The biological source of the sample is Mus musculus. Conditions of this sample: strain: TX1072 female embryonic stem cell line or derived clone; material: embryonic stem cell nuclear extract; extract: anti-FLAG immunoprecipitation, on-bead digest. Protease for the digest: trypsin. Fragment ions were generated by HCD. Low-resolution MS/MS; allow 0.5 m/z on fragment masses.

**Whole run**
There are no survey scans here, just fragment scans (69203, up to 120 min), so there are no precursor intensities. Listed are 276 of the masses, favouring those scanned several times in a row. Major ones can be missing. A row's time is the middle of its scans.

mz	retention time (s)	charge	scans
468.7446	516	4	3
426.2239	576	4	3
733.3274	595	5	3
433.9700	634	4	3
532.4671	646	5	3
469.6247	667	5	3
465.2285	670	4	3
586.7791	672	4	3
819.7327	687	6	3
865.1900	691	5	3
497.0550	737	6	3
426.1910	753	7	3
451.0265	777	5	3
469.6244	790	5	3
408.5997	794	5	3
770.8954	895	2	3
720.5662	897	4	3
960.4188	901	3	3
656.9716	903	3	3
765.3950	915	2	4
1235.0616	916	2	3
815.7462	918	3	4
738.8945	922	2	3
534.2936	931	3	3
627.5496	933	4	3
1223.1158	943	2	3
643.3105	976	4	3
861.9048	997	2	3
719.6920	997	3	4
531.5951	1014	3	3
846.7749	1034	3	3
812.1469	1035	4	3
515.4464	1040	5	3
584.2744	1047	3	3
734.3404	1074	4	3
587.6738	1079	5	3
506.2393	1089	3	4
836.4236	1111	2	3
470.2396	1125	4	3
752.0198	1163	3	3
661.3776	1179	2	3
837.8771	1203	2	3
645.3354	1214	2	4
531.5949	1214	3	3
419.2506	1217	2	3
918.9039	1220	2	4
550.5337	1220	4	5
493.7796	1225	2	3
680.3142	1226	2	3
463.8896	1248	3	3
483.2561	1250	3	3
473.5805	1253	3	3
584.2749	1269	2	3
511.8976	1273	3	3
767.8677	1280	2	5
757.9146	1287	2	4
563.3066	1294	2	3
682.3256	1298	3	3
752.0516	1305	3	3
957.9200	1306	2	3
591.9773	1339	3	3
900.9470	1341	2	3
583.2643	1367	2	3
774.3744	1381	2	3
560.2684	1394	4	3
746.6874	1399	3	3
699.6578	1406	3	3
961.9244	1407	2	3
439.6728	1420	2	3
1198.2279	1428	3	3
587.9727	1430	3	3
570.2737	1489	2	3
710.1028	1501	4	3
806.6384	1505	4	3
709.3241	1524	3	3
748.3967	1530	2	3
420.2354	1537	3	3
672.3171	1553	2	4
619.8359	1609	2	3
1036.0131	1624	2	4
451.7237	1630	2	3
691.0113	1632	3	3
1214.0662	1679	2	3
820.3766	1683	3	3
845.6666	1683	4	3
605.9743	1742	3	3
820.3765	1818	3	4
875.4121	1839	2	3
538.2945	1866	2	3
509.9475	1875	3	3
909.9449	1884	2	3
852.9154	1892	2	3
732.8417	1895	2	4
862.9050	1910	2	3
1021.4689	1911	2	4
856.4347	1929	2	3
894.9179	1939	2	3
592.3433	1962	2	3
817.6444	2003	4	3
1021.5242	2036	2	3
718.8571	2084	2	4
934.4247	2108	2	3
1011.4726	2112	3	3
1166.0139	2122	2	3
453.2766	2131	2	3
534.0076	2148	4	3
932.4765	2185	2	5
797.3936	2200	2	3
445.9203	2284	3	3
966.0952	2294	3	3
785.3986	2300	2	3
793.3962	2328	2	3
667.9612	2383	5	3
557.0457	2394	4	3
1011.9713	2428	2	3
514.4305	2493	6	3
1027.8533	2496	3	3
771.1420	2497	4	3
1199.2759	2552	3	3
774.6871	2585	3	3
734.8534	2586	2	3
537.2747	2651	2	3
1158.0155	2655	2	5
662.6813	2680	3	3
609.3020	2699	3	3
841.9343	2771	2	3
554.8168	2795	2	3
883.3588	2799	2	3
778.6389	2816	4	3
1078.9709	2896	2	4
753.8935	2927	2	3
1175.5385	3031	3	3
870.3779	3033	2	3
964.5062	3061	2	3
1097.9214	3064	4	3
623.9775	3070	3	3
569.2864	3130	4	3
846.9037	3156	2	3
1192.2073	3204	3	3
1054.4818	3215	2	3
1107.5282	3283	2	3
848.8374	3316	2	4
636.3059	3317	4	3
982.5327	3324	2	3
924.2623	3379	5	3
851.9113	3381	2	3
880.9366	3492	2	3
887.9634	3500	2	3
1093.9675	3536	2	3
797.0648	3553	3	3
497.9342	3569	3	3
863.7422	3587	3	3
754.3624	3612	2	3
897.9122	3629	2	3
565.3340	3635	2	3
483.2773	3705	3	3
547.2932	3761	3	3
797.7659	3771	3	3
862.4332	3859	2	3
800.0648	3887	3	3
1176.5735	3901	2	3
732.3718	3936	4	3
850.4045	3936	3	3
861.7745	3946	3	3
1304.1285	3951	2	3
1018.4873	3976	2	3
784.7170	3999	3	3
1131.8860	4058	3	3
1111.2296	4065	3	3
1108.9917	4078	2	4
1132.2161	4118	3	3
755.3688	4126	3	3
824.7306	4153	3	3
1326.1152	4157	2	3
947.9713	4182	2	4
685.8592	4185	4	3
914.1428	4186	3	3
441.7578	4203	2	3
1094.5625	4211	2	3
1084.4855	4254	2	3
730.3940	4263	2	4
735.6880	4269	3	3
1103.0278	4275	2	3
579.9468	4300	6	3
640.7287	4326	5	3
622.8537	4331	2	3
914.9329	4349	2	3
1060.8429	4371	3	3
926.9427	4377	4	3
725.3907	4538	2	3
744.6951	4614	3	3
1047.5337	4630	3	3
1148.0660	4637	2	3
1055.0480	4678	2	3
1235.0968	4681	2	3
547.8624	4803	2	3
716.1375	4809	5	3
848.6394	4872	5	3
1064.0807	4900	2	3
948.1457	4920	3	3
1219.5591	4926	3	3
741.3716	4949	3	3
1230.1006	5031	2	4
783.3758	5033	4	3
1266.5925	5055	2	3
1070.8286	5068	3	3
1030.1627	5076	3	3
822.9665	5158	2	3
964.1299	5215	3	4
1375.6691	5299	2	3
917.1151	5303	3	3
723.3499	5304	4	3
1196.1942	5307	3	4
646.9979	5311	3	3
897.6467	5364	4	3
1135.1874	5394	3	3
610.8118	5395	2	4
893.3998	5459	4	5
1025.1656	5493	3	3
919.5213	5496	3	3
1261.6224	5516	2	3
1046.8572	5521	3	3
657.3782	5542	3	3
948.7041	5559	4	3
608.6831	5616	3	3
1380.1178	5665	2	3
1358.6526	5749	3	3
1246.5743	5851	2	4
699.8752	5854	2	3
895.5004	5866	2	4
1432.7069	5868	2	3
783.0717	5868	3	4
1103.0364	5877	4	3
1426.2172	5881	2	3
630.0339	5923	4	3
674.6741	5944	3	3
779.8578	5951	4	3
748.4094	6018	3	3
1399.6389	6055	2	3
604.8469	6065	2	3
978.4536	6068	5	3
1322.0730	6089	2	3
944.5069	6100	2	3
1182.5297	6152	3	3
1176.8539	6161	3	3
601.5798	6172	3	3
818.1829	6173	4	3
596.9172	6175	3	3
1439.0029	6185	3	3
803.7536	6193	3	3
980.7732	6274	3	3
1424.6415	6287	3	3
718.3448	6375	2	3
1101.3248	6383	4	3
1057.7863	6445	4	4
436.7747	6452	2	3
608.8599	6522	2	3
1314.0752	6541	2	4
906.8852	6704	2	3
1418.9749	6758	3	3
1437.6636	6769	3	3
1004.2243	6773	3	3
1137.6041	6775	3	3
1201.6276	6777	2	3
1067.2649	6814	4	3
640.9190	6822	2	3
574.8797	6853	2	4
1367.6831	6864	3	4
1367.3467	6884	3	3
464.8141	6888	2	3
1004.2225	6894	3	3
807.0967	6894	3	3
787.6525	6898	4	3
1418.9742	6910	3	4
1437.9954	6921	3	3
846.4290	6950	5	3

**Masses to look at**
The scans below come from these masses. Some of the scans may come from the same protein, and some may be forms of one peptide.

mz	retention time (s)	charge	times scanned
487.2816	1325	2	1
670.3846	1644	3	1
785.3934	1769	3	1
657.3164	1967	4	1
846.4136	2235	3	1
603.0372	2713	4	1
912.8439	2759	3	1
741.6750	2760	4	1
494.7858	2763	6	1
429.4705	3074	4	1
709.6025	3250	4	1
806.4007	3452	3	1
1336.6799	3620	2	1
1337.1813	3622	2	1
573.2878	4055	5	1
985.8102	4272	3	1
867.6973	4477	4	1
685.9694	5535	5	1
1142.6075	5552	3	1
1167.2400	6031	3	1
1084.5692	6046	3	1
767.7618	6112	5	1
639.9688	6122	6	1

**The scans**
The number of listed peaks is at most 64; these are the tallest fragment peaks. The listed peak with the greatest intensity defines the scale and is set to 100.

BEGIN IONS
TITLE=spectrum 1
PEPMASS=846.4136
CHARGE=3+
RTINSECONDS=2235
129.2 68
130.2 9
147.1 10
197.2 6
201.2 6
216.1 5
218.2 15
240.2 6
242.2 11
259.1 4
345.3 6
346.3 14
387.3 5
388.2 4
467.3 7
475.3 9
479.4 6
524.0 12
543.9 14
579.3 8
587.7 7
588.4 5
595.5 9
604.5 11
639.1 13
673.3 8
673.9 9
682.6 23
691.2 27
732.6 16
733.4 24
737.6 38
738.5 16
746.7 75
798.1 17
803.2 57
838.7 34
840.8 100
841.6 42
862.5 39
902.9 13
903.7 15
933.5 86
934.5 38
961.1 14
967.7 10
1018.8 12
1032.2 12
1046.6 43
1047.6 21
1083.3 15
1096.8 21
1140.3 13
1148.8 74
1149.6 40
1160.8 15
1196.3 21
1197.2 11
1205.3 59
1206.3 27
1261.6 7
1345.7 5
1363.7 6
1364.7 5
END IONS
Candidate: KLMEDRIAECSSQLAEEEEKAK
Est. probability: 0.99
Other candidates: -
What each peak is: y1-H2O = 129.2 | y1 = 147.1 | y2-NH3 = 201.2 | y2 = 218.2 | b2 = 242.2 | a3 = 345.3 | y3 = 346.3 | b6++ = 387.3 | y8++ = 467.3 | y4 = 475.3 | b8++ = 479.4 | y9++ = 524.0 | b9++ = 543.9 | b10++ = 595.5 | y5 = 604.5 | b11++ = 639.1 | b12++ = 682.6 | y6 = 733.4 | b13-H2O++ = 737.6 | b13++ = 746.7 | b21+++ or y21-H2O+++ = 798.1 | b14++ = 803.2 | b15++ = 838.7 | precursor-H2O+++ = 840.8 | y7 = 862.5 | b16++ = 902.9 | y8 = 933.5 | y8 iso1 = 934.5 | y17++ = 961.1 | b17++ = 967.7 | y18++ = 1018.8 | b18++ = 1032.2 | y9 = 1046.6 | y9 iso1 = 1047.6 | y19++ = 1083.3 | b19++ = 1096.8 | y20++ = 1148.8 | b20++ = 1160.8 | b21++ or y21-H2O++ = 1196.3 | y21++ = 1205.3 | y11 = 1261.6 | b12-H2O = 1345.7 | b12 = 1363.7 | b12 iso1 = 1364.7

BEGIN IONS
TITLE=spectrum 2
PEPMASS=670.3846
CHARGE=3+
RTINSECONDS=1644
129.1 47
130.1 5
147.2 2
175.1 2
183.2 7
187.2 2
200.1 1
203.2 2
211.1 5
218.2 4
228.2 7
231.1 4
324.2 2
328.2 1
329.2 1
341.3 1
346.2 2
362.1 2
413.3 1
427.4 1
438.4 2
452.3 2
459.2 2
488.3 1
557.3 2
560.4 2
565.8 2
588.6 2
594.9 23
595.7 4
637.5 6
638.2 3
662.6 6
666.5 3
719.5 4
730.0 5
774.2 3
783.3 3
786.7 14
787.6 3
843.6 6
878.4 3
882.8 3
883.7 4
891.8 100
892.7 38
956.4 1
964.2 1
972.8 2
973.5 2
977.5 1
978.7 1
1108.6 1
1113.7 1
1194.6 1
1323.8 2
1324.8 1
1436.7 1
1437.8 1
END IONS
Candidate: VKPLLQVTRQEEELQAK
Est. probability: 0.99
Other candidates: -
What each peak is: y1-H2O = 129.1 | y1 = 147.2 | b2-NH3 = 211.1 | y2 = 218.2 | b2 = 228.2 | y4 = 459.2 | y15+++ = 594.9 | y16+++ = 637.5 | b6-NH3 = 662.6 | y12++ = 730.0 | y13++ = 786.7 | y15++ = 891.8

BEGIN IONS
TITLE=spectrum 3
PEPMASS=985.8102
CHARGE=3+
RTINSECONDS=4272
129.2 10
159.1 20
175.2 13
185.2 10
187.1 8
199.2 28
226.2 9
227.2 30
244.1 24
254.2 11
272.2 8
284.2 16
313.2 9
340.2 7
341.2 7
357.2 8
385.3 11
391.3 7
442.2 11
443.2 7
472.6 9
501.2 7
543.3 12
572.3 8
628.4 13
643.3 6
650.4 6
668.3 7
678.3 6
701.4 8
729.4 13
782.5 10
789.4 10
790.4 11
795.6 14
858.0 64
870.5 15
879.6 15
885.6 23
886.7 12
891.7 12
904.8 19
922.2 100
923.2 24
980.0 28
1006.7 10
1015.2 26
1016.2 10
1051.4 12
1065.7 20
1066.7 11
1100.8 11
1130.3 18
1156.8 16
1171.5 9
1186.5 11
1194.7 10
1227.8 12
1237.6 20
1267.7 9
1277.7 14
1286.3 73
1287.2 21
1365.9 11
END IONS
Candidate: LLGTPSQETWPGVSSNDEFKNYNFPK
Est. probability: 0.99
Other candidates: -
What each peak is: y1-H2O = 129.2 | W immonium = 159.1 | a2 = 199.2 | y2-H2O = 226.2 | b2 = 227.2 | y2 = 244.1 | b3 = 284.2 | a4 = 357.2 | b4 = 385.3 | y3 = 391.3 | y5-H2O = 650.4 | y5 = 668.3 | y6 = 782.5 | y13++ = 795.6 | y22+++ = 858.0 | b17++ = 885.6 | y23+++ = 891.7 | y16++ = 922.2 | precursor-H2O+++ = 980.0 | y17++ = 1015.2 | y18++ = 1065.7 | y19++ = 1130.3 | y9 = 1186.5 | y21++ = 1237.6 | b12 = 1267.7 | y22++ = 1286.3

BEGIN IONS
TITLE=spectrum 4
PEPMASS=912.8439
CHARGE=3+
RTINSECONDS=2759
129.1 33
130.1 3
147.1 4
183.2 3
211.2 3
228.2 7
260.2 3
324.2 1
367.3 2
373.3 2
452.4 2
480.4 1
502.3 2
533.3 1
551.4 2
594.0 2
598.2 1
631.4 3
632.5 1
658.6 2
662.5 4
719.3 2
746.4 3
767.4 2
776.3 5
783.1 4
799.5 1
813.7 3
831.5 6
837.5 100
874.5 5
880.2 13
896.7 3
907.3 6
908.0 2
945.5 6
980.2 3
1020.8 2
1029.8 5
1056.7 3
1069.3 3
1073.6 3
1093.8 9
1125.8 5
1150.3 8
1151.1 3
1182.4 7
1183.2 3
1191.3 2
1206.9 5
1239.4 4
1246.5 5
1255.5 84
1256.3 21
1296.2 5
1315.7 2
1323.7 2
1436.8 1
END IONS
Against scan 2, this peptide measures about 727.38 Da heavier. Recurring here: that scan's b2 and y1. Shifted by that mass, divided by the ion's charge: scan 2's y2 to 945.5 (y8 here), y12++ to 1093.8 (y18++ here), y13++ to 1150.3 (y19++ here), y15++ to 1255.5 (y21++ here), y15+++ to 837.5 (y21+++ here).
Candidate: VKPLLQVTRQEEELQAKDEELLK
Est. probability: 0.99
Other candidates: -
What each peak is: y1-H2O = 129.1 | y1 = 147.1 | b2-NH3 = 211.2 | b2 = 228.2 | y2 = 260.2 | y3 = 373.3 | y4 = 502.3 | b5 = 551.4 | y10++ = 594.0 | y5 = 631.4 | y5 iso1 = 632.5 | b6-NH3 = 662.5 | y6 = 746.4 | b13++ = 776.3 | y21+++ = 837.5 | y7 = 874.5 | y22+++ = 880.2 | b15++ = 896.7 | y8 = 945.5 | y16++ = 980.2 | y17++ = 1029.8 | y9 = 1073.6 | y18++ = 1093.8 | y19++ = 1150.3 | y20++ = 1206.9 | b21++ = 1239.4 | y21++ = 1255.5 | y11 = 1315.7

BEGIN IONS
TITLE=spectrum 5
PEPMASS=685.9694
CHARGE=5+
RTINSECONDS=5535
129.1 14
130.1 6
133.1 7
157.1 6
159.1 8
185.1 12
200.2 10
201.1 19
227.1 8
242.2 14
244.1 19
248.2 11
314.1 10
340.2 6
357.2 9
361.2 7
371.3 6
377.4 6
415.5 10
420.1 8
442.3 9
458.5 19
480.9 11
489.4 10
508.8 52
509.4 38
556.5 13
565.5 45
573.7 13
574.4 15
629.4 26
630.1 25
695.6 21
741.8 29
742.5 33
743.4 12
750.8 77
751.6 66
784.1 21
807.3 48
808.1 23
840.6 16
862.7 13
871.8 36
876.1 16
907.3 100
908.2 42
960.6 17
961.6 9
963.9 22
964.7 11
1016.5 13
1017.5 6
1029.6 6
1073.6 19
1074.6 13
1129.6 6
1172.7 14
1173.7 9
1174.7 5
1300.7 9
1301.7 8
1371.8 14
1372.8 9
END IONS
Candidate: RKLDGETTDLQDQIAELQAQVDELKVQLTK
Est. probability: 0.99
Other candidates: -
What each peak is: a1 or y1-H2O = 129.1 | y2 = 248.2 | y3 = 361.2 | y7++ = 415.5 | y4 = 489.4 | b9++ = 508.8 | b10++ = 565.5 | b11++ = 629.4 | b13++ or y13++ = 750.8 | y14++ or b14++ = 807.3 | y15-H2O++ = 862.7 | y15++ = 871.8 | y16++ = 907.3 | y17++ or b17++ = 963.9 | b9 = 1016.5 | b9 iso1 = 1017.5 | y9 = 1073.6 | y9 iso1 = 1074.6 | b10 = 1129.6 | y10 = 1172.7 | y10 iso1 = 1173.7 | y11 = 1300.7 | y11 iso1 = 1301.7 | y12 = 1371.8

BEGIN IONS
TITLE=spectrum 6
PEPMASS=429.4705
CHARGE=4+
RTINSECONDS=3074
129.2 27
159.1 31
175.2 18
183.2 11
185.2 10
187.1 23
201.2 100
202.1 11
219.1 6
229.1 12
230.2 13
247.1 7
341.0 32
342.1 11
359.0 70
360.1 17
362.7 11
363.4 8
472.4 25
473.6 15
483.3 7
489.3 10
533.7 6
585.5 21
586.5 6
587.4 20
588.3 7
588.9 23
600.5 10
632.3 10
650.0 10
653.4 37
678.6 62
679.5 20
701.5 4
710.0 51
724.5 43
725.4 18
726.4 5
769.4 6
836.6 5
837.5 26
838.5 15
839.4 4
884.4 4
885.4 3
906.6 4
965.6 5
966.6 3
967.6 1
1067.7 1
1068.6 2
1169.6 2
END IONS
Candidate: MDLGECTKIHDLALR
Est. probability: 0.99
Other candidates: -
What each peak is: y1 = 175.2 | a2 = 219.1 | b2-H2O = 229.1 | b2 = 247.1 | y6++ = 362.7 | y4 = 472.4 | y8++ = 483.3 | y9++ = 533.7 | y10++ = 585.5 | y5 = 587.4 | y5 iso1 = 588.3 | y11++ = 650.0 | y12++ = 678.6 | y6 = 724.5 | y6 iso1 = 725.4 | y7 = 837.5 | y7 iso1 = 838.5 | y8 = 965.6 | y8 iso1 = 966.6 | y10 = 1169.6

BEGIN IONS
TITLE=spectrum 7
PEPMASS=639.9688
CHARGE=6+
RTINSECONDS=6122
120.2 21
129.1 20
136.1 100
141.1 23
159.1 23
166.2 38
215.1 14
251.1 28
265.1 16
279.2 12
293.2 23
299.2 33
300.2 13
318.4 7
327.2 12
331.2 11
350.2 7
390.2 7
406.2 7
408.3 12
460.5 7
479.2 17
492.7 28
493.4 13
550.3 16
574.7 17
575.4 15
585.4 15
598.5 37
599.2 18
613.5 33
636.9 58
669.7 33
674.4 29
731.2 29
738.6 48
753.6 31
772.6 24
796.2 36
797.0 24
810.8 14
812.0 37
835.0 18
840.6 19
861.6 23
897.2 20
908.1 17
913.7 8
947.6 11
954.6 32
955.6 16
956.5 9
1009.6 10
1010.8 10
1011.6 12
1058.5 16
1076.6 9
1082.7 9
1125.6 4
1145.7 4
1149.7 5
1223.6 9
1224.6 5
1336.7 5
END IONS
Candidate: ADYEIASKERDLFFELDAMDHLESFIAECDRR
Est. probability: 0.90
Other candidates: -
What each peak is: F immonium = 120.2 | Y immonium = 136.1 | a2 = 159.1 | y2++ = 166.2 | y2 = 331.2 | b3 = 350.2 | b4 = 479.2 | y10++ = 613.5 | y11++ = 669.7 | y17+++ = 674.4 | y12++ = 738.6 | y13++ = 796.2 | y14++ = 861.6 | y15++ = 897.2 | b23+++ = 913.7 | y16++ = 954.6 | y8 = 1009.6 | y26+++ = 1058.5 | b10-H2O = 1145.7 | y22++ = 1336.7

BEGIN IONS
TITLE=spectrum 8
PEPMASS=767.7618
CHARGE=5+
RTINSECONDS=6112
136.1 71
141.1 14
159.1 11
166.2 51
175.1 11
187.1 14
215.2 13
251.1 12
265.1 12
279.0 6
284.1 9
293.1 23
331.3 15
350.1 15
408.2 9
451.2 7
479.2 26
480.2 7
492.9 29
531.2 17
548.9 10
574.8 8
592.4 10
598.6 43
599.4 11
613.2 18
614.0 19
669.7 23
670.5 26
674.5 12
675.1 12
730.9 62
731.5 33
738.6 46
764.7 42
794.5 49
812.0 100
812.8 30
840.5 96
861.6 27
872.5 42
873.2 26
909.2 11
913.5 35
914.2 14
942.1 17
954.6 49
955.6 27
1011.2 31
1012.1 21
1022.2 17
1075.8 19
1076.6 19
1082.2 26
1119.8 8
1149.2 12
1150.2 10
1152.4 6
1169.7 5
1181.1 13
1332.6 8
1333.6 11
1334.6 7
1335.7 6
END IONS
Same neutral mass as scan 7, at another charge and at about the same time. Recurring here: that scan's b4, y2, y2++, y10++, y12++, y14++, y16++ and y17+++.
Candidate: ADYEIASKERDLFFELDAMDHLESFIAECDRR
Est. probability: 0.99
Other candidates: -
What each peak is: Y immonium = 136.1 | a2 = 159.1 | y2++ = 166.2 | y1 = 175.1 | b2 = 187.1 | y2 = 331.3 | b3 = 350.1 | a4 = 451.2 | b4 = 479.2 | b4 iso1 = 480.2 | y4-H2O = 531.2 | y9++ = 548.9 | b5 = 592.4 | y10++ = 613.2 | y17+++ = 674.5 | y12++ = 738.6 | y14++ = 861.6 | y16++ = 954.6 | y17++ = 1011.2 | b17++ = 1022.2 | y18++ = 1075.8 | y27+++ = 1082.2 | y28+++ = 1119.8 | y19++ = 1149.2

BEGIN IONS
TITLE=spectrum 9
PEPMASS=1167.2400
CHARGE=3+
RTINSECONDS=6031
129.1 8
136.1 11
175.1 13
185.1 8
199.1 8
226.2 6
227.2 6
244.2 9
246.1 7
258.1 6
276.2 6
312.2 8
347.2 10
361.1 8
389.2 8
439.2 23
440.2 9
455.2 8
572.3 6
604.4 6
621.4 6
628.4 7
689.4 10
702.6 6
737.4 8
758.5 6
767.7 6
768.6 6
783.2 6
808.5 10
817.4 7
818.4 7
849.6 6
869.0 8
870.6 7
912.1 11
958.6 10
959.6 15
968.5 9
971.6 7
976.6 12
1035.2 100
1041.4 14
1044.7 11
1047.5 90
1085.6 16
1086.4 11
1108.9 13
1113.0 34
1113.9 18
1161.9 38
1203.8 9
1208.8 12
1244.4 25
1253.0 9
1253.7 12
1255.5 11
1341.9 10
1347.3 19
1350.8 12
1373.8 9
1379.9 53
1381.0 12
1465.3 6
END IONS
Candidate: NMDPLNDNVATLLHQ[Deamidated]SSDRFVAELWKDVDR
Est. probability: 0.65
Other candidates: NMDPLNDNVATLLHQSSDR[Deamidated]FVAELWKDVDR (prob. 0.05); something unlisted (prob. 0.30)
What each peak is for the first candidate: y1 = 175.1 | b2 = 246.1 | b3 = 361.1 | y3 = 389.2 | y11++ = 689.4 | y12++ = 767.7 | b7-NH3 = 783.2 | y15++ = 912.1 | y16++ = 976.6 | y27+++ = 1047.5 | y28+++ = 1085.6 | y20++ = 1208.8 | y21++ = 1244.4 | b24++ or y23-H2O++ = 1341.9 | y23++ = 1350.8 | y25++ = 1465.3

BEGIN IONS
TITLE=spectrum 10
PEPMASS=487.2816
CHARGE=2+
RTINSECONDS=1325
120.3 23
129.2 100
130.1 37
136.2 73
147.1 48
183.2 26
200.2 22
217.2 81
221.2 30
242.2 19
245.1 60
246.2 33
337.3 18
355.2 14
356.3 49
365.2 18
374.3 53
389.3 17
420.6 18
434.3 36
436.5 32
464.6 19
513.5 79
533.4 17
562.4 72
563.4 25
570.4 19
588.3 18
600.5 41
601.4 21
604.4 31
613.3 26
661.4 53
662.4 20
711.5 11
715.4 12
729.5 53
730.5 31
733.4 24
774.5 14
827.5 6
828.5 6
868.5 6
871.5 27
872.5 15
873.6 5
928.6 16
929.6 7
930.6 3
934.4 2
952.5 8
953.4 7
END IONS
Candidate: DEELLKVK
Est. probability: 0.99
Other candidates: -
What each peak is: y1-H2O = 129.2 | y1 = 147.1 | a2 = 217.2 | b2 = 245.1 | y2 = 246.2 | y3-H2O = 356.3 | y3 or b3 = 374.3 | y5 = 600.5 | y5 iso1 = 601.4 | y6-H2O or b6-NH3 = 711.5 | y6 = 729.5 | y6 iso1 = 730.5 | b7 = 827.5

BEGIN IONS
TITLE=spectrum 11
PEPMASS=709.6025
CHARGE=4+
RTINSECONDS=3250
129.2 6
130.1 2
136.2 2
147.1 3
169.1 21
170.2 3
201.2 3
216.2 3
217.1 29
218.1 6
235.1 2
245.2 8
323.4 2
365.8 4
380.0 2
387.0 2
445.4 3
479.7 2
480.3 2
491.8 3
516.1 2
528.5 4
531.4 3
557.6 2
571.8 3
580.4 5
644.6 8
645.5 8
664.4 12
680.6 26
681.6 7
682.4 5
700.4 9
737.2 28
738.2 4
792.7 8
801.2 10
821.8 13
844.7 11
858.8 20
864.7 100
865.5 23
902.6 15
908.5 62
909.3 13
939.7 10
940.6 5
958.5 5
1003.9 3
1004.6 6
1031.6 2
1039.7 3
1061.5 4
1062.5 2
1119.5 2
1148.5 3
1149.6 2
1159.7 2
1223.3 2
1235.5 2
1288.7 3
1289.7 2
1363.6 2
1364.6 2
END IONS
Candidate: LMEDRIAECSSQLAEEEEKAKNLAK
Est. probability: 0.99
Other candidates: -
What each peak is: y1-H2O = 129.2 | y1 = 147.1 | y2-NH3 = 201.2 | a2 = 217.1 | b2 = 245.2 | y4 = 445.4 | y9++ = 516.1 | b9++ = 531.4 | y10++ = 580.4 | y6 = 644.6 | b5 = 645.5 | y12++ = 680.6 | y13++ = 737.2 | y14++ = 801.2 | y22+++ = 821.8 | y15++ = 844.7 | y23+++ = 864.7 | y24+++ = 908.5 | y17++ = 939.7 | b8 = 958.5 | y19++ = 1039.7 | b9 = 1061.5 | b9 iso1 = 1062.5 | b10 = 1148.5 | b10 iso1 = 1149.6 | y10 = 1159.7 | b11 = 1235.5 | y11 = 1288.7 | y11 iso1 = 1289.7

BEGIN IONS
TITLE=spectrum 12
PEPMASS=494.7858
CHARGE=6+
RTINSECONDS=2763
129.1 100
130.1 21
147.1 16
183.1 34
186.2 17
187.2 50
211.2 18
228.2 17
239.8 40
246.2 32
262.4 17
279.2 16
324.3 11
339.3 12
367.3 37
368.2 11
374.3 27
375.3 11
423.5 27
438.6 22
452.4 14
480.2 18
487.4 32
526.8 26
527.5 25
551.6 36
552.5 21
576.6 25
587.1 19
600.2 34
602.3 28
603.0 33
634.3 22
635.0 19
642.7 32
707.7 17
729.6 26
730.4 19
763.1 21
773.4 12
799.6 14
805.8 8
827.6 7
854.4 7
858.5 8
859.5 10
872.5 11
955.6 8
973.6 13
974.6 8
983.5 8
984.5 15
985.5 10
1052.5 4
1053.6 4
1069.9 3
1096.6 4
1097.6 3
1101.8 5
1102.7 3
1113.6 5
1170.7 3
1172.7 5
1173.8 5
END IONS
Compared with scan 4, the neutral mass is about 227.16 Da heavier. Recurring here: scan 4's b2 and y1. Shifted by that mass: that scan's y2 to 487.4 (y4 here), y3 to 600.2 (y5 here), y5 to 858.5 (y7 here), y6 to 973.6 (y8 here), y7 to 1101.8 (y9 here).
Candidate: VKPLLQVTRQEEELQAKDEELLKVK
Est. probability: 0.99
Other candidates: -
What each peak is: y1-H2O = 129.1 | y1 = 147.1 | b2-NH3 = 211.2 | b2 = 228.2 | y2 = 246.2 | y3 = 374.3 | y4 = 487.4 | y9++ or b5 = 551.6 | y10++ = 587.1 | y5 = 600.2 | y12++ = 707.7 | y6 or y18+++ = 729.6 | y14-H2O++ = 827.6 | y7 = 858.5 | y8-H2O or y24+++ = 955.6 | y8 = 973.6 | y8 iso1 = 974.6 | b18++ = 1053.6 | y9 = 1101.8 | y9 iso1 = 1102.7 | y10 = 1172.7

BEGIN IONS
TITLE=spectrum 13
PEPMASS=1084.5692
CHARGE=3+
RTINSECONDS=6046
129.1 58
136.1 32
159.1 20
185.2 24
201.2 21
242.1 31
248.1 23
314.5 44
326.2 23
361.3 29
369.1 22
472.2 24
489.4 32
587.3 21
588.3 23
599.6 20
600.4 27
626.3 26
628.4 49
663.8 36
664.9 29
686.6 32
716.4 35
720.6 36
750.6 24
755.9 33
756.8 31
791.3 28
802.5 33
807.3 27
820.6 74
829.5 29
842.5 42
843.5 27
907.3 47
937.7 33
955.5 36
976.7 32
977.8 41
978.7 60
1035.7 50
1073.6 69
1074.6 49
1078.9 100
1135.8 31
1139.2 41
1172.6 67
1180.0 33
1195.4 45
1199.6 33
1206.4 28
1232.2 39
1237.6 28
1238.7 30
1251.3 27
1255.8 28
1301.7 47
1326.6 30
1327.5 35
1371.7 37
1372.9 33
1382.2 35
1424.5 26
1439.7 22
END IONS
Candidate: KLD[Dehydrated]GETTDLQDQIAELQAQVDELKVQLTK
Est. probability: 0.25
Other candidates: KLDGE[Dehydrated]TTDLQDQIAELQAQVDELKVQLTK (prob. 0.20); KLDGET[Dehydrated]TDLQDQIAELQAQVDELKVQLTK (prob. 0.15); KLDGETTD[Dehydrated]LQDQIAELQAQVDELKVQLTK (prob. 0.15); something unlisted (prob. 0.25)
What each peak is for the first candidate: y1-H2O = 129.1 | b2 = 242.1 | y2 = 248.1 | y3 = 361.3 | y4-NH3 = 472.2 | y4 = 489.4 | y10++ = 587.3 | y5 = 588.3 | b6 = 626.3 | b12++ = 663.8 | y12++ = 686.6 | y6 = 716.4 | b13++ = 720.6 | y13++ = 750.6 | b14++ = 755.9 | y14++ = 807.3 | b15++ = 820.6 | y7 = 829.5 | b8 or y22+++ = 842.5 | y16++ = 907.3 | b9 = 955.5 | b18++ = 976.7 | y9 = 1073.6 | y9 iso1 = 1074.6 | precursor-H2O+++ = 1078.9 | y10 = 1172.6 | b12 = 1326.6 | y12 = 1371.7 | b25++ = 1382.2 | b13 = 1439.7

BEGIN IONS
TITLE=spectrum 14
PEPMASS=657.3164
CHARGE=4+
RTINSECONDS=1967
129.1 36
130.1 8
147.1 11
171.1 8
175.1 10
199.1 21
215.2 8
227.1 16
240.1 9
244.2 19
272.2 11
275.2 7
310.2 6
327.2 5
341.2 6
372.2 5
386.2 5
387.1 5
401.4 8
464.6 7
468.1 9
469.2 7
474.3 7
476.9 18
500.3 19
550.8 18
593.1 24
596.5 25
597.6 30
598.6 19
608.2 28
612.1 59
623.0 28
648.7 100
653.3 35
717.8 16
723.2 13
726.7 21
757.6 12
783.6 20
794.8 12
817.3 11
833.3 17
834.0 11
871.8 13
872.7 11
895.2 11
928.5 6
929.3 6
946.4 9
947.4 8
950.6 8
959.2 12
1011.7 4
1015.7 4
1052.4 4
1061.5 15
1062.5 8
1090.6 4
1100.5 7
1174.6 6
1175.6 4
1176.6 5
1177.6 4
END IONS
Candidate: KMQAHIQDLEEQ[Deamidated]LDEEEGARQK
Est. probability: 0.40
Other candidates: KMQ[Deamidated]AHIQDLEEQLDEEEGARQK (prob. 0.25); KMQAHIQ[Deamidated]DLEEQLDEEEGARQK (prob. 0.15); something unlisted (prob. 0.20)
What each peak is for the first candidate: y1-H2O = 129.1 | y1 = 147.1 | y2 = 275.2 | b8++ = 476.9 | b5 = 596.5 | y15+++ = 597.6 | b13++ = 783.6 | y7 = 817.3 | y15++ = 895.2 | y8-H2O = 928.5 | y8 = 946.4 | y9 = 1061.5 | y9 iso1 = 1062.5 | y10 = 1174.6 | y10 iso1 = 1175.6

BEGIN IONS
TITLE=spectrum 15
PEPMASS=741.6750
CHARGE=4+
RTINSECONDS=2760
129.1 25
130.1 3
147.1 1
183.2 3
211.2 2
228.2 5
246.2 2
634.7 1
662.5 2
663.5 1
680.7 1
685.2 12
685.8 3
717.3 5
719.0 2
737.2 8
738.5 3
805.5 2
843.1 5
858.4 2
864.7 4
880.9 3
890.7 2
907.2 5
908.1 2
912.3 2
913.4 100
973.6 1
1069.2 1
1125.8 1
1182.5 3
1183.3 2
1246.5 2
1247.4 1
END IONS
Candidate: VKPLLQVTRQEEELQAKDEELLKVK
Est. probability: 0.90
Other candidates: -
What each peak is: y1-H2O = 129.1 | precursor-H2O++++ = 737.2 | y21+++ = 843.1 | b20++ = 1182.5

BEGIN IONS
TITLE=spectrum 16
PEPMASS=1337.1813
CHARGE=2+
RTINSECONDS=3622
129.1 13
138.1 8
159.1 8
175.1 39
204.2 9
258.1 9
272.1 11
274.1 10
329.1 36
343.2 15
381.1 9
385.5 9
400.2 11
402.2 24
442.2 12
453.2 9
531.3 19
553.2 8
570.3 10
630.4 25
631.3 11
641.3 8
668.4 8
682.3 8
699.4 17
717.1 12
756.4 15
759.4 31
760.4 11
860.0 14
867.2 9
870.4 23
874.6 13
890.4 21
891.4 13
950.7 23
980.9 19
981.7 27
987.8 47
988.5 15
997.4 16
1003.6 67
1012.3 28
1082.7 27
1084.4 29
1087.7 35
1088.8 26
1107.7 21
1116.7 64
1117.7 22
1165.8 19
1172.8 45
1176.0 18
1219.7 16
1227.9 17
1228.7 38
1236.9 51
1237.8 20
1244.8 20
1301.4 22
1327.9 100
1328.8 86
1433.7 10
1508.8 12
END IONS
Candidate: AEQLGAEGNVDESQKILMEVEKVR at M+1
Est. probability: 0.90
Other candidates: -
What each peak is: y1 = 175.1 | y2 = 274.1 | b3 = 329.1 | y3 = 402.2 | b4 = 442.2 | y4 = 531.3 | b6-NH3 = 553.2 | b6 = 570.3 | y5 = 630.4 | y5 iso1 = 631.3 | b7-NH3 = 682.3 | b7 = 699.4 | b8 = 756.4 | y6 = 759.4 | y6 iso1 = 760.4 | b9 = 870.4 | y7 = 890.4 | y7 iso1 = 891.4 | y17++ = 987.8 | y8 = 1003.6 | b11 = 1084.4 | y19++ = 1087.7 | y9 = 1116.7 | y9 iso1 = 1117.7 | y21++ = 1172.8 | y22++ = 1236.9 | y10 = 1244.8 | y23++ = 1301.4 | precursor-H2O++ = 1327.9

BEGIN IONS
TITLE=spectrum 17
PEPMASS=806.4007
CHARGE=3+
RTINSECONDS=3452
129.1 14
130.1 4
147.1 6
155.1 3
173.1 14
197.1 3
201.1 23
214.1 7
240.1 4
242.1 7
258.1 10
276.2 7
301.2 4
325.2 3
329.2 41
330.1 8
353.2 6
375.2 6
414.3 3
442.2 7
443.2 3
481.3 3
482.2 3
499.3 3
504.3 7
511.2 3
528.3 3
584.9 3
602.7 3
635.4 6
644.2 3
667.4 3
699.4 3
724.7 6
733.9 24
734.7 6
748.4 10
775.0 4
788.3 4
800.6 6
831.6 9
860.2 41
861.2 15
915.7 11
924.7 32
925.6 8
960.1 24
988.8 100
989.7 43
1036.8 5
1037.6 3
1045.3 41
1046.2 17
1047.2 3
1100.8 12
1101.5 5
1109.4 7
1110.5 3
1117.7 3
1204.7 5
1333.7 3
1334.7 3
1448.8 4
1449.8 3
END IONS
Candidate: AEQLGAEGNVDESQKILMEVEK
Est. probability: 0.99
Other candidates: -
What each peak is: y1-H2O = 129.1 | y1 = 147.1 | a2 = 173.1 | b2 = 201.1 | y2-H2O = 258.1 | y2 = 276.2 | a3 = 301.2 | b3 = 329.2 | y3 = 375.2 | a4 = 414.3 | b4 = 442.2 | b4 iso1 = 443.2 | b5-H2O = 481.3 | b5-NH3 = 482.2 | b5 = 499.3 | y4 = 504.3 | y5 = 635.4 | y11++ = 667.4 | b7 = 699.4 | y20-H2O+++ = 733.9 | y6 = 748.4 | y14++ = 831.6 | y15++ = 860.2 | y16-H2O++ = 915.7 | y16++ = 924.7 | y17++ = 960.1 | y18++ = 988.8 | y19++ = 1045.3 | y9 = 1117.7 | y10 = 1204.7 | y11 = 1333.7 | y12 = 1448.8 | y12 iso1 = 1449.8

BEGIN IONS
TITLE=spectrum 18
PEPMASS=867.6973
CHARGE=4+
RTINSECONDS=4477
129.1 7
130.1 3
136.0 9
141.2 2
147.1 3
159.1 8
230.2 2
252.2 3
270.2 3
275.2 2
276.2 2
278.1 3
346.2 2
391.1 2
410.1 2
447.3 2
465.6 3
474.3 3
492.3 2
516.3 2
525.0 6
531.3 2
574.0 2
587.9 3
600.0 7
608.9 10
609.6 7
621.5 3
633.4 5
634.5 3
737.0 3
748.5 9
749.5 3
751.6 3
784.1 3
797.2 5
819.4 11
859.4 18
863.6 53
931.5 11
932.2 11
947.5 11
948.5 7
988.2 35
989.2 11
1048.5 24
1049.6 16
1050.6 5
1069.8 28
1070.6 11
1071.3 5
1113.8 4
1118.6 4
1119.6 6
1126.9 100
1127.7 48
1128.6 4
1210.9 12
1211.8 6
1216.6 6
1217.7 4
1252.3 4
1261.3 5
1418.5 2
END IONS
Candidate: TGLEDPERYLFVDRAVIYNPATQADWTAKK
Est. probability: 0.99
Other candidates: -
What each peak is: y1-H2O = 129.1 | Y immonium = 136.0 | y1 = 147.1 | y2 = 275.2 | y3 = 346.2 | y4 = 447.3 | y8++ = 474.3 | b5 = 516.3 | y9++ = 525.0 | b10++ = 587.9 | y11++ = 608.9 | y5 = 633.4 | y5 iso1 = 634.5 | y6 = 748.5 | y6 iso1 = 749.5 | y7 = 819.4 | b16++ = 931.5 | y8 = 947.5 | y8 iso1 = 948.5 | b17++ = 988.2 | y9 = 1048.5 | y9 iso1 = 1049.6 | b18++ = 1069.8 | y10 = 1119.6 | b19++ = 1126.9 | b21++ = 1210.9 | y11 = 1216.6 | y11 iso1 = 1217.7 | b22-H2O++ = 1252.3 | b22++ = 1261.3

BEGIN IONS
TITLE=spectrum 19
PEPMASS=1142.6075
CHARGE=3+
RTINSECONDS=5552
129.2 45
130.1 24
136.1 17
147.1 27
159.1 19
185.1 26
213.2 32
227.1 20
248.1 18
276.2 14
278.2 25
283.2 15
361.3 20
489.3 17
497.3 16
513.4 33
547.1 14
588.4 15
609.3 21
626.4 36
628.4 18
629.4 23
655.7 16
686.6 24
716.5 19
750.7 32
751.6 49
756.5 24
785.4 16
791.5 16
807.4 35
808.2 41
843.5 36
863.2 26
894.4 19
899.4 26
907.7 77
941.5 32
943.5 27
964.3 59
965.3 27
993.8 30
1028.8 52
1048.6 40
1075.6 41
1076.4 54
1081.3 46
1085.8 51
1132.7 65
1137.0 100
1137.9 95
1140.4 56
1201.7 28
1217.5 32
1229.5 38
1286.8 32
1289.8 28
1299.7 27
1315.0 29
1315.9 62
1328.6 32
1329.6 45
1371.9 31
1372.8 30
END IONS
The same neutral mass as scan 5, in a different charge state and at about the same time. The peaks in common include scan 5's b11++, y2, y3, y4 and y12.
Candidate: RKLDGETTDLQDQIAELQAQVDELKVQLTK
Est. probability: 0.90
Other candidates: -
What each peak is: a1 or y1-H2O = 129.2 | y1 = 147.1 | y2 = 248.1 | y3 = 361.3 | y4 = 489.3 | b4 = 513.4 | y5 = 588.4 | b11++ = 629.4 | y12++ or b12++ = 686.6 | y6 = 716.5 | b13++ or y13++ = 750.7 | b21+++ = 785.4 | b14++ or y14++ = 807.4 | b16++ = 907.7 | b17++ = 964.3 | precursor-H2O+++ = 1137.0 | y12 = 1371.9

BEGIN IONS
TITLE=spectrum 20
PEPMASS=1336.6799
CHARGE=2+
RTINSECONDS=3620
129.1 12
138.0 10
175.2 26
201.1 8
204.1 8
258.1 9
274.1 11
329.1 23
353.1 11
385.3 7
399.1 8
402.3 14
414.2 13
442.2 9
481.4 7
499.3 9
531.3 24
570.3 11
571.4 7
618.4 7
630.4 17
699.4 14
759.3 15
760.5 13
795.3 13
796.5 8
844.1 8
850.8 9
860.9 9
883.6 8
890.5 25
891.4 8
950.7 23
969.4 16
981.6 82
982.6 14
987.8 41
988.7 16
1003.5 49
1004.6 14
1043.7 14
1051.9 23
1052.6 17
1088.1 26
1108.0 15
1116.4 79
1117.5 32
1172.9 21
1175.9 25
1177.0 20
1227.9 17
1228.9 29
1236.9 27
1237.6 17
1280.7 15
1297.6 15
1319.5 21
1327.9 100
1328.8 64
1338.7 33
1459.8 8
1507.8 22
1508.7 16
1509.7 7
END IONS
Relative to scan 17, this peptide measures about 255.16 Da heavier. Shared peaks include scan 17's b2, b3, b4, b5 and b7. Moved by the same mass: that scan's y1 to 402.3 (y3 here), y2 to 531.3 (y4 here), y3 to 630.4 (y5 here), y4 to 759.3 (y6 here), y5 to 890.5 (y7 here).
Candidate: AEQLGAEGNVDESQKILMEVEKVR
Est. probability: 0.99
Other candidates: -
What each peak is: y1 = 175.2 | b2 = 201.1 | y2 = 274.1 | b3 = 329.1 | y3-NH3 = 385.3 | y3 = 402.3 | a4 = 414.2 | b4 = 442.2 | b5-H2O = 481.4 | b5 = 499.3 | y4 = 531.3 | b6 = 570.3 | y5 = 630.4 | b7 = 699.4 | y6 = 759.3 | y7 = 890.5 | y7 iso1 = 891.4 | b10 = 969.4 | y17++ = 987.8 | y8 = 1003.5 | y8 iso1 = 1004.6 | y20++ = 1116.4 | y21++ = 1172.9 | y22++ = 1236.9 | precursor-H2O++ = 1327.9 | y12 = 1459.8

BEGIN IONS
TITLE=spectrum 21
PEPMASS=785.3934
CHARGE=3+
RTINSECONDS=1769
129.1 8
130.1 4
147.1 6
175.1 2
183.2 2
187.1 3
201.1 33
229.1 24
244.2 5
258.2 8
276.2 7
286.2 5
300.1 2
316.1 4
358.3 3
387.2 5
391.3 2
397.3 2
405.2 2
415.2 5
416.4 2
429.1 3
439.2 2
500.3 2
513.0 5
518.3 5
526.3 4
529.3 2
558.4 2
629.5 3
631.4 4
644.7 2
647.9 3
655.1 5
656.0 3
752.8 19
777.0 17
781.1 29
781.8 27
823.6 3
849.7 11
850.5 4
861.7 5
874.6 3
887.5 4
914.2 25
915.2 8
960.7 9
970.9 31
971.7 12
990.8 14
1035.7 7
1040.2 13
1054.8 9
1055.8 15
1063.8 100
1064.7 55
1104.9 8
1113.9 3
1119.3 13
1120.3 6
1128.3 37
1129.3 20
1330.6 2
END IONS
Candidate: VEGELEEMERKHQQLLEEK
Est. probability: 0.99
Other candidates: -
What each peak is: y1-H2O = 129.1 | y1 = 147.1 | a2 = 201.1 | b2 = 229.1 | y2 = 276.2 | b3 = 286.2 | y3 = 405.2 | b4 = 415.2 | b4 iso1 = 416.4 | y8++ = 513.0 | y4 = 518.3 | y5 = 631.4 | y10++ = 655.1 | y18+++ = 752.8 | y13++ = 849.7 | y7 = 887.5 | y14++ = 914.2 | y15++ = 970.9 | b17++ = 1040.2 | y17-H2O++ = 1054.8 | y17++ = 1063.8 | b18++ = 1104.9 | y18-H2O++ = 1119.3 | y18++ = 1128.3 | b11 = 1330.6

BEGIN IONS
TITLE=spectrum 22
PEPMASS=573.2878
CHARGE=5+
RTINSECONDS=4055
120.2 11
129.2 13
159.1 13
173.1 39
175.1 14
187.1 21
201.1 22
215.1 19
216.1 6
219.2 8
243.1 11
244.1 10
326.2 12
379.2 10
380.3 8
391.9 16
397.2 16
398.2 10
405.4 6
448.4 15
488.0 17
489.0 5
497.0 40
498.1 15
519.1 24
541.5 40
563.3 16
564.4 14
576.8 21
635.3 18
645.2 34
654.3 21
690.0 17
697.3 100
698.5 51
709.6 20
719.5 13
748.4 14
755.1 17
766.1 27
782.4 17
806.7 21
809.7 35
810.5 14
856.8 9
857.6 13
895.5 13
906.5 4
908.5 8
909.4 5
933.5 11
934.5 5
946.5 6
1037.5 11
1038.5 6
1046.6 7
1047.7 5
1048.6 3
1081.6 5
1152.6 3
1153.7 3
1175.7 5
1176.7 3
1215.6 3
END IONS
Candidate: FSKVEDMAELTCLNEASVLHNLKDR
Est. probability: 0.99
Other candidates: -
What each peak is: F immonium = 120.2 | y1 = 175.1 | y6++ = 391.9 | y7++ = 448.4 | y9++ = 541.5 | a5 = 563.3 | y10++ = 576.8 | y5 = 645.2 | y13++ = 755.1 | y6 = 782.4 | y14++ = 806.7 | y15++ = 856.8 | y7 = 895.5 | b8 = 908.5 | b8 iso1 = 909.4 | b9 = 1037.5 | b9 iso1 = 1038.5 | y9 = 1081.6 | y10 = 1152.6

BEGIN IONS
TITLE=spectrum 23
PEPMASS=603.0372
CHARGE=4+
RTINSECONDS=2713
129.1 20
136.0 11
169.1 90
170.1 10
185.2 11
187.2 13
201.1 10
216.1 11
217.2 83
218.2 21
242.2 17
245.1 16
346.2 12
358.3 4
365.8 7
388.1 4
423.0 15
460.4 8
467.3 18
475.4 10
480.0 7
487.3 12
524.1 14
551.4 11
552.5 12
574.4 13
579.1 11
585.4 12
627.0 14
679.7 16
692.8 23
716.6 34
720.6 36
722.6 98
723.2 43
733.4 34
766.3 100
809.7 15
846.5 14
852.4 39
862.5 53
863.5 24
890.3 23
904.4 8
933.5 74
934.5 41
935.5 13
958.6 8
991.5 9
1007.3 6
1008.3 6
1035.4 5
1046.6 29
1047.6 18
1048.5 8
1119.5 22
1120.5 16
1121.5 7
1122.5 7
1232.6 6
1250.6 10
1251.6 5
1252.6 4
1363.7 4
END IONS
Relative to scan 1, the neutral mass is about 128.10 Da lighter. Recurring here: scan 1's y3, y4, y6, y7, y8, y8++, y9 and y9++. Shifted by that mass, divided by the ion's charge: that scan's b9++ to 480.0 (b8++ here).
Candidate: LMEDRIAECSSQLAEEEEKAK
Est. probability: 0.99
Other candidates: -
What each peak is: y1-H2O = 129.1 | y2-NH3 = 201.1 | a2 = 217.2 | y2 = 218.2 | b2 = 245.1 | y3 = 346.2 | y8++ = 467.3 | y4 = 475.4 | b8++ = 480.0 | y9++ = 524.1 | y15+++ = 551.4 | y18+++ = 679.7 | y19+++ = 722.6 | y6 = 733.4 | y20+++ = 766.3 | y7 = 862.5 | y7 iso1 = 863.5 | y8 = 933.5 | y8 iso1 = 934.5 | b8 = 958.6 | y9 = 1046.6 | y9 iso1 = 1047.6 | b12 = 1363.7

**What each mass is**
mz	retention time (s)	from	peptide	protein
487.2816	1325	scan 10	DEELLKVK	Myh10
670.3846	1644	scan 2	VKPLLQVTRQEEELQAK	Myh10
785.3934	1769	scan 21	VEGELEEMERKHQQLLEEK	Myh10
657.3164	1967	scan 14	KMQAHIQDLEEQ[Deamidated]LDEEEGARQK (only a guess)	Myh10, if the peptide is right
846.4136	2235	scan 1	KLMEDRIAECSSQLAEEEEKAK	Myh10
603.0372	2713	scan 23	LMEDRIAECSSQLAEEEEKAK	Myh10
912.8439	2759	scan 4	VKPLLQVTRQEEELQAKDEELLK	Myh10
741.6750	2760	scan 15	VKPLLQVTRQEEELQAKDEELLKVK	Myh10
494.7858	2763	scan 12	VKPLLQVTRQEEELQAKDEELLKVK	Myh10
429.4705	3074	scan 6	MDLGECTKIHDLALR	Luc7l
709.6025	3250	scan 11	LMEDRIAECSSQLAEEEEKAKNLAK	Myh10
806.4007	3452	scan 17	AEQLGAEGNVDESQKILMEVEK	Luc7l
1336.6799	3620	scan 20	AEQLGAEGNVDESQKILMEVEKVR	Luc7l
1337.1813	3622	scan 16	AEQLGAEGNVDESQKILMEVEKVR at M+1	Luc7l
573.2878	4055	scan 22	FSKVEDMAELTCLNEASVLHNLKDR	Myh10
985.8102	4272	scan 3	LLGTPSQETWPGVSSNDEFKNYNFPK	Cdk17
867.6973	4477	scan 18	TGLEDPERYLFVDRAVIYNPATQADWTAKK	Myh10
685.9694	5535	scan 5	RKLDGETTDLQDQIAELQAQVDELKVQLTK	Myh10
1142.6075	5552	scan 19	RKLDGETTDLQDQIAELQAQVDELKVQLTK	Myh10
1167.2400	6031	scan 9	NMDPLNDNVATLLHQ[Deamidated]SSDRFVAELWKDVDR (uncertain)	Myh10, if the peptide is right
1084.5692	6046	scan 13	KLD[Dehydrated]GETTDLQDQIAELQAQVDELKVQLTK (only a guess)	Myh10, if the peptide is right
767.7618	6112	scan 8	ADYEIASKERDLFFELDAMDHLESFIAECDRR	Luc7l
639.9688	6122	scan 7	ADYEIASKERDLFFELDAMDHLESFIAECDRR	Luc7l

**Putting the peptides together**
- Scans 1, 2, 4, 5, 10, 11, 12, 15, 18, 19, 21, 22 and 23: 11 peptides of Myosin-10 (Myh10, Q61879). These scans cover residues 5-34, 84-108, 841-865, 871-889, 1002-1027 and 1058-1087 of its 1976 residues. Scans 9, 13 and 14 may belong here too.
- Scans 6, 7, 8, 16, 17 and 20: 4 peptides of Putative RNA-binding protein Luc7-like 1 (Luc7l, Q9CYI4). These scans cover residues 54-100 and 140-163 of its 371 residues.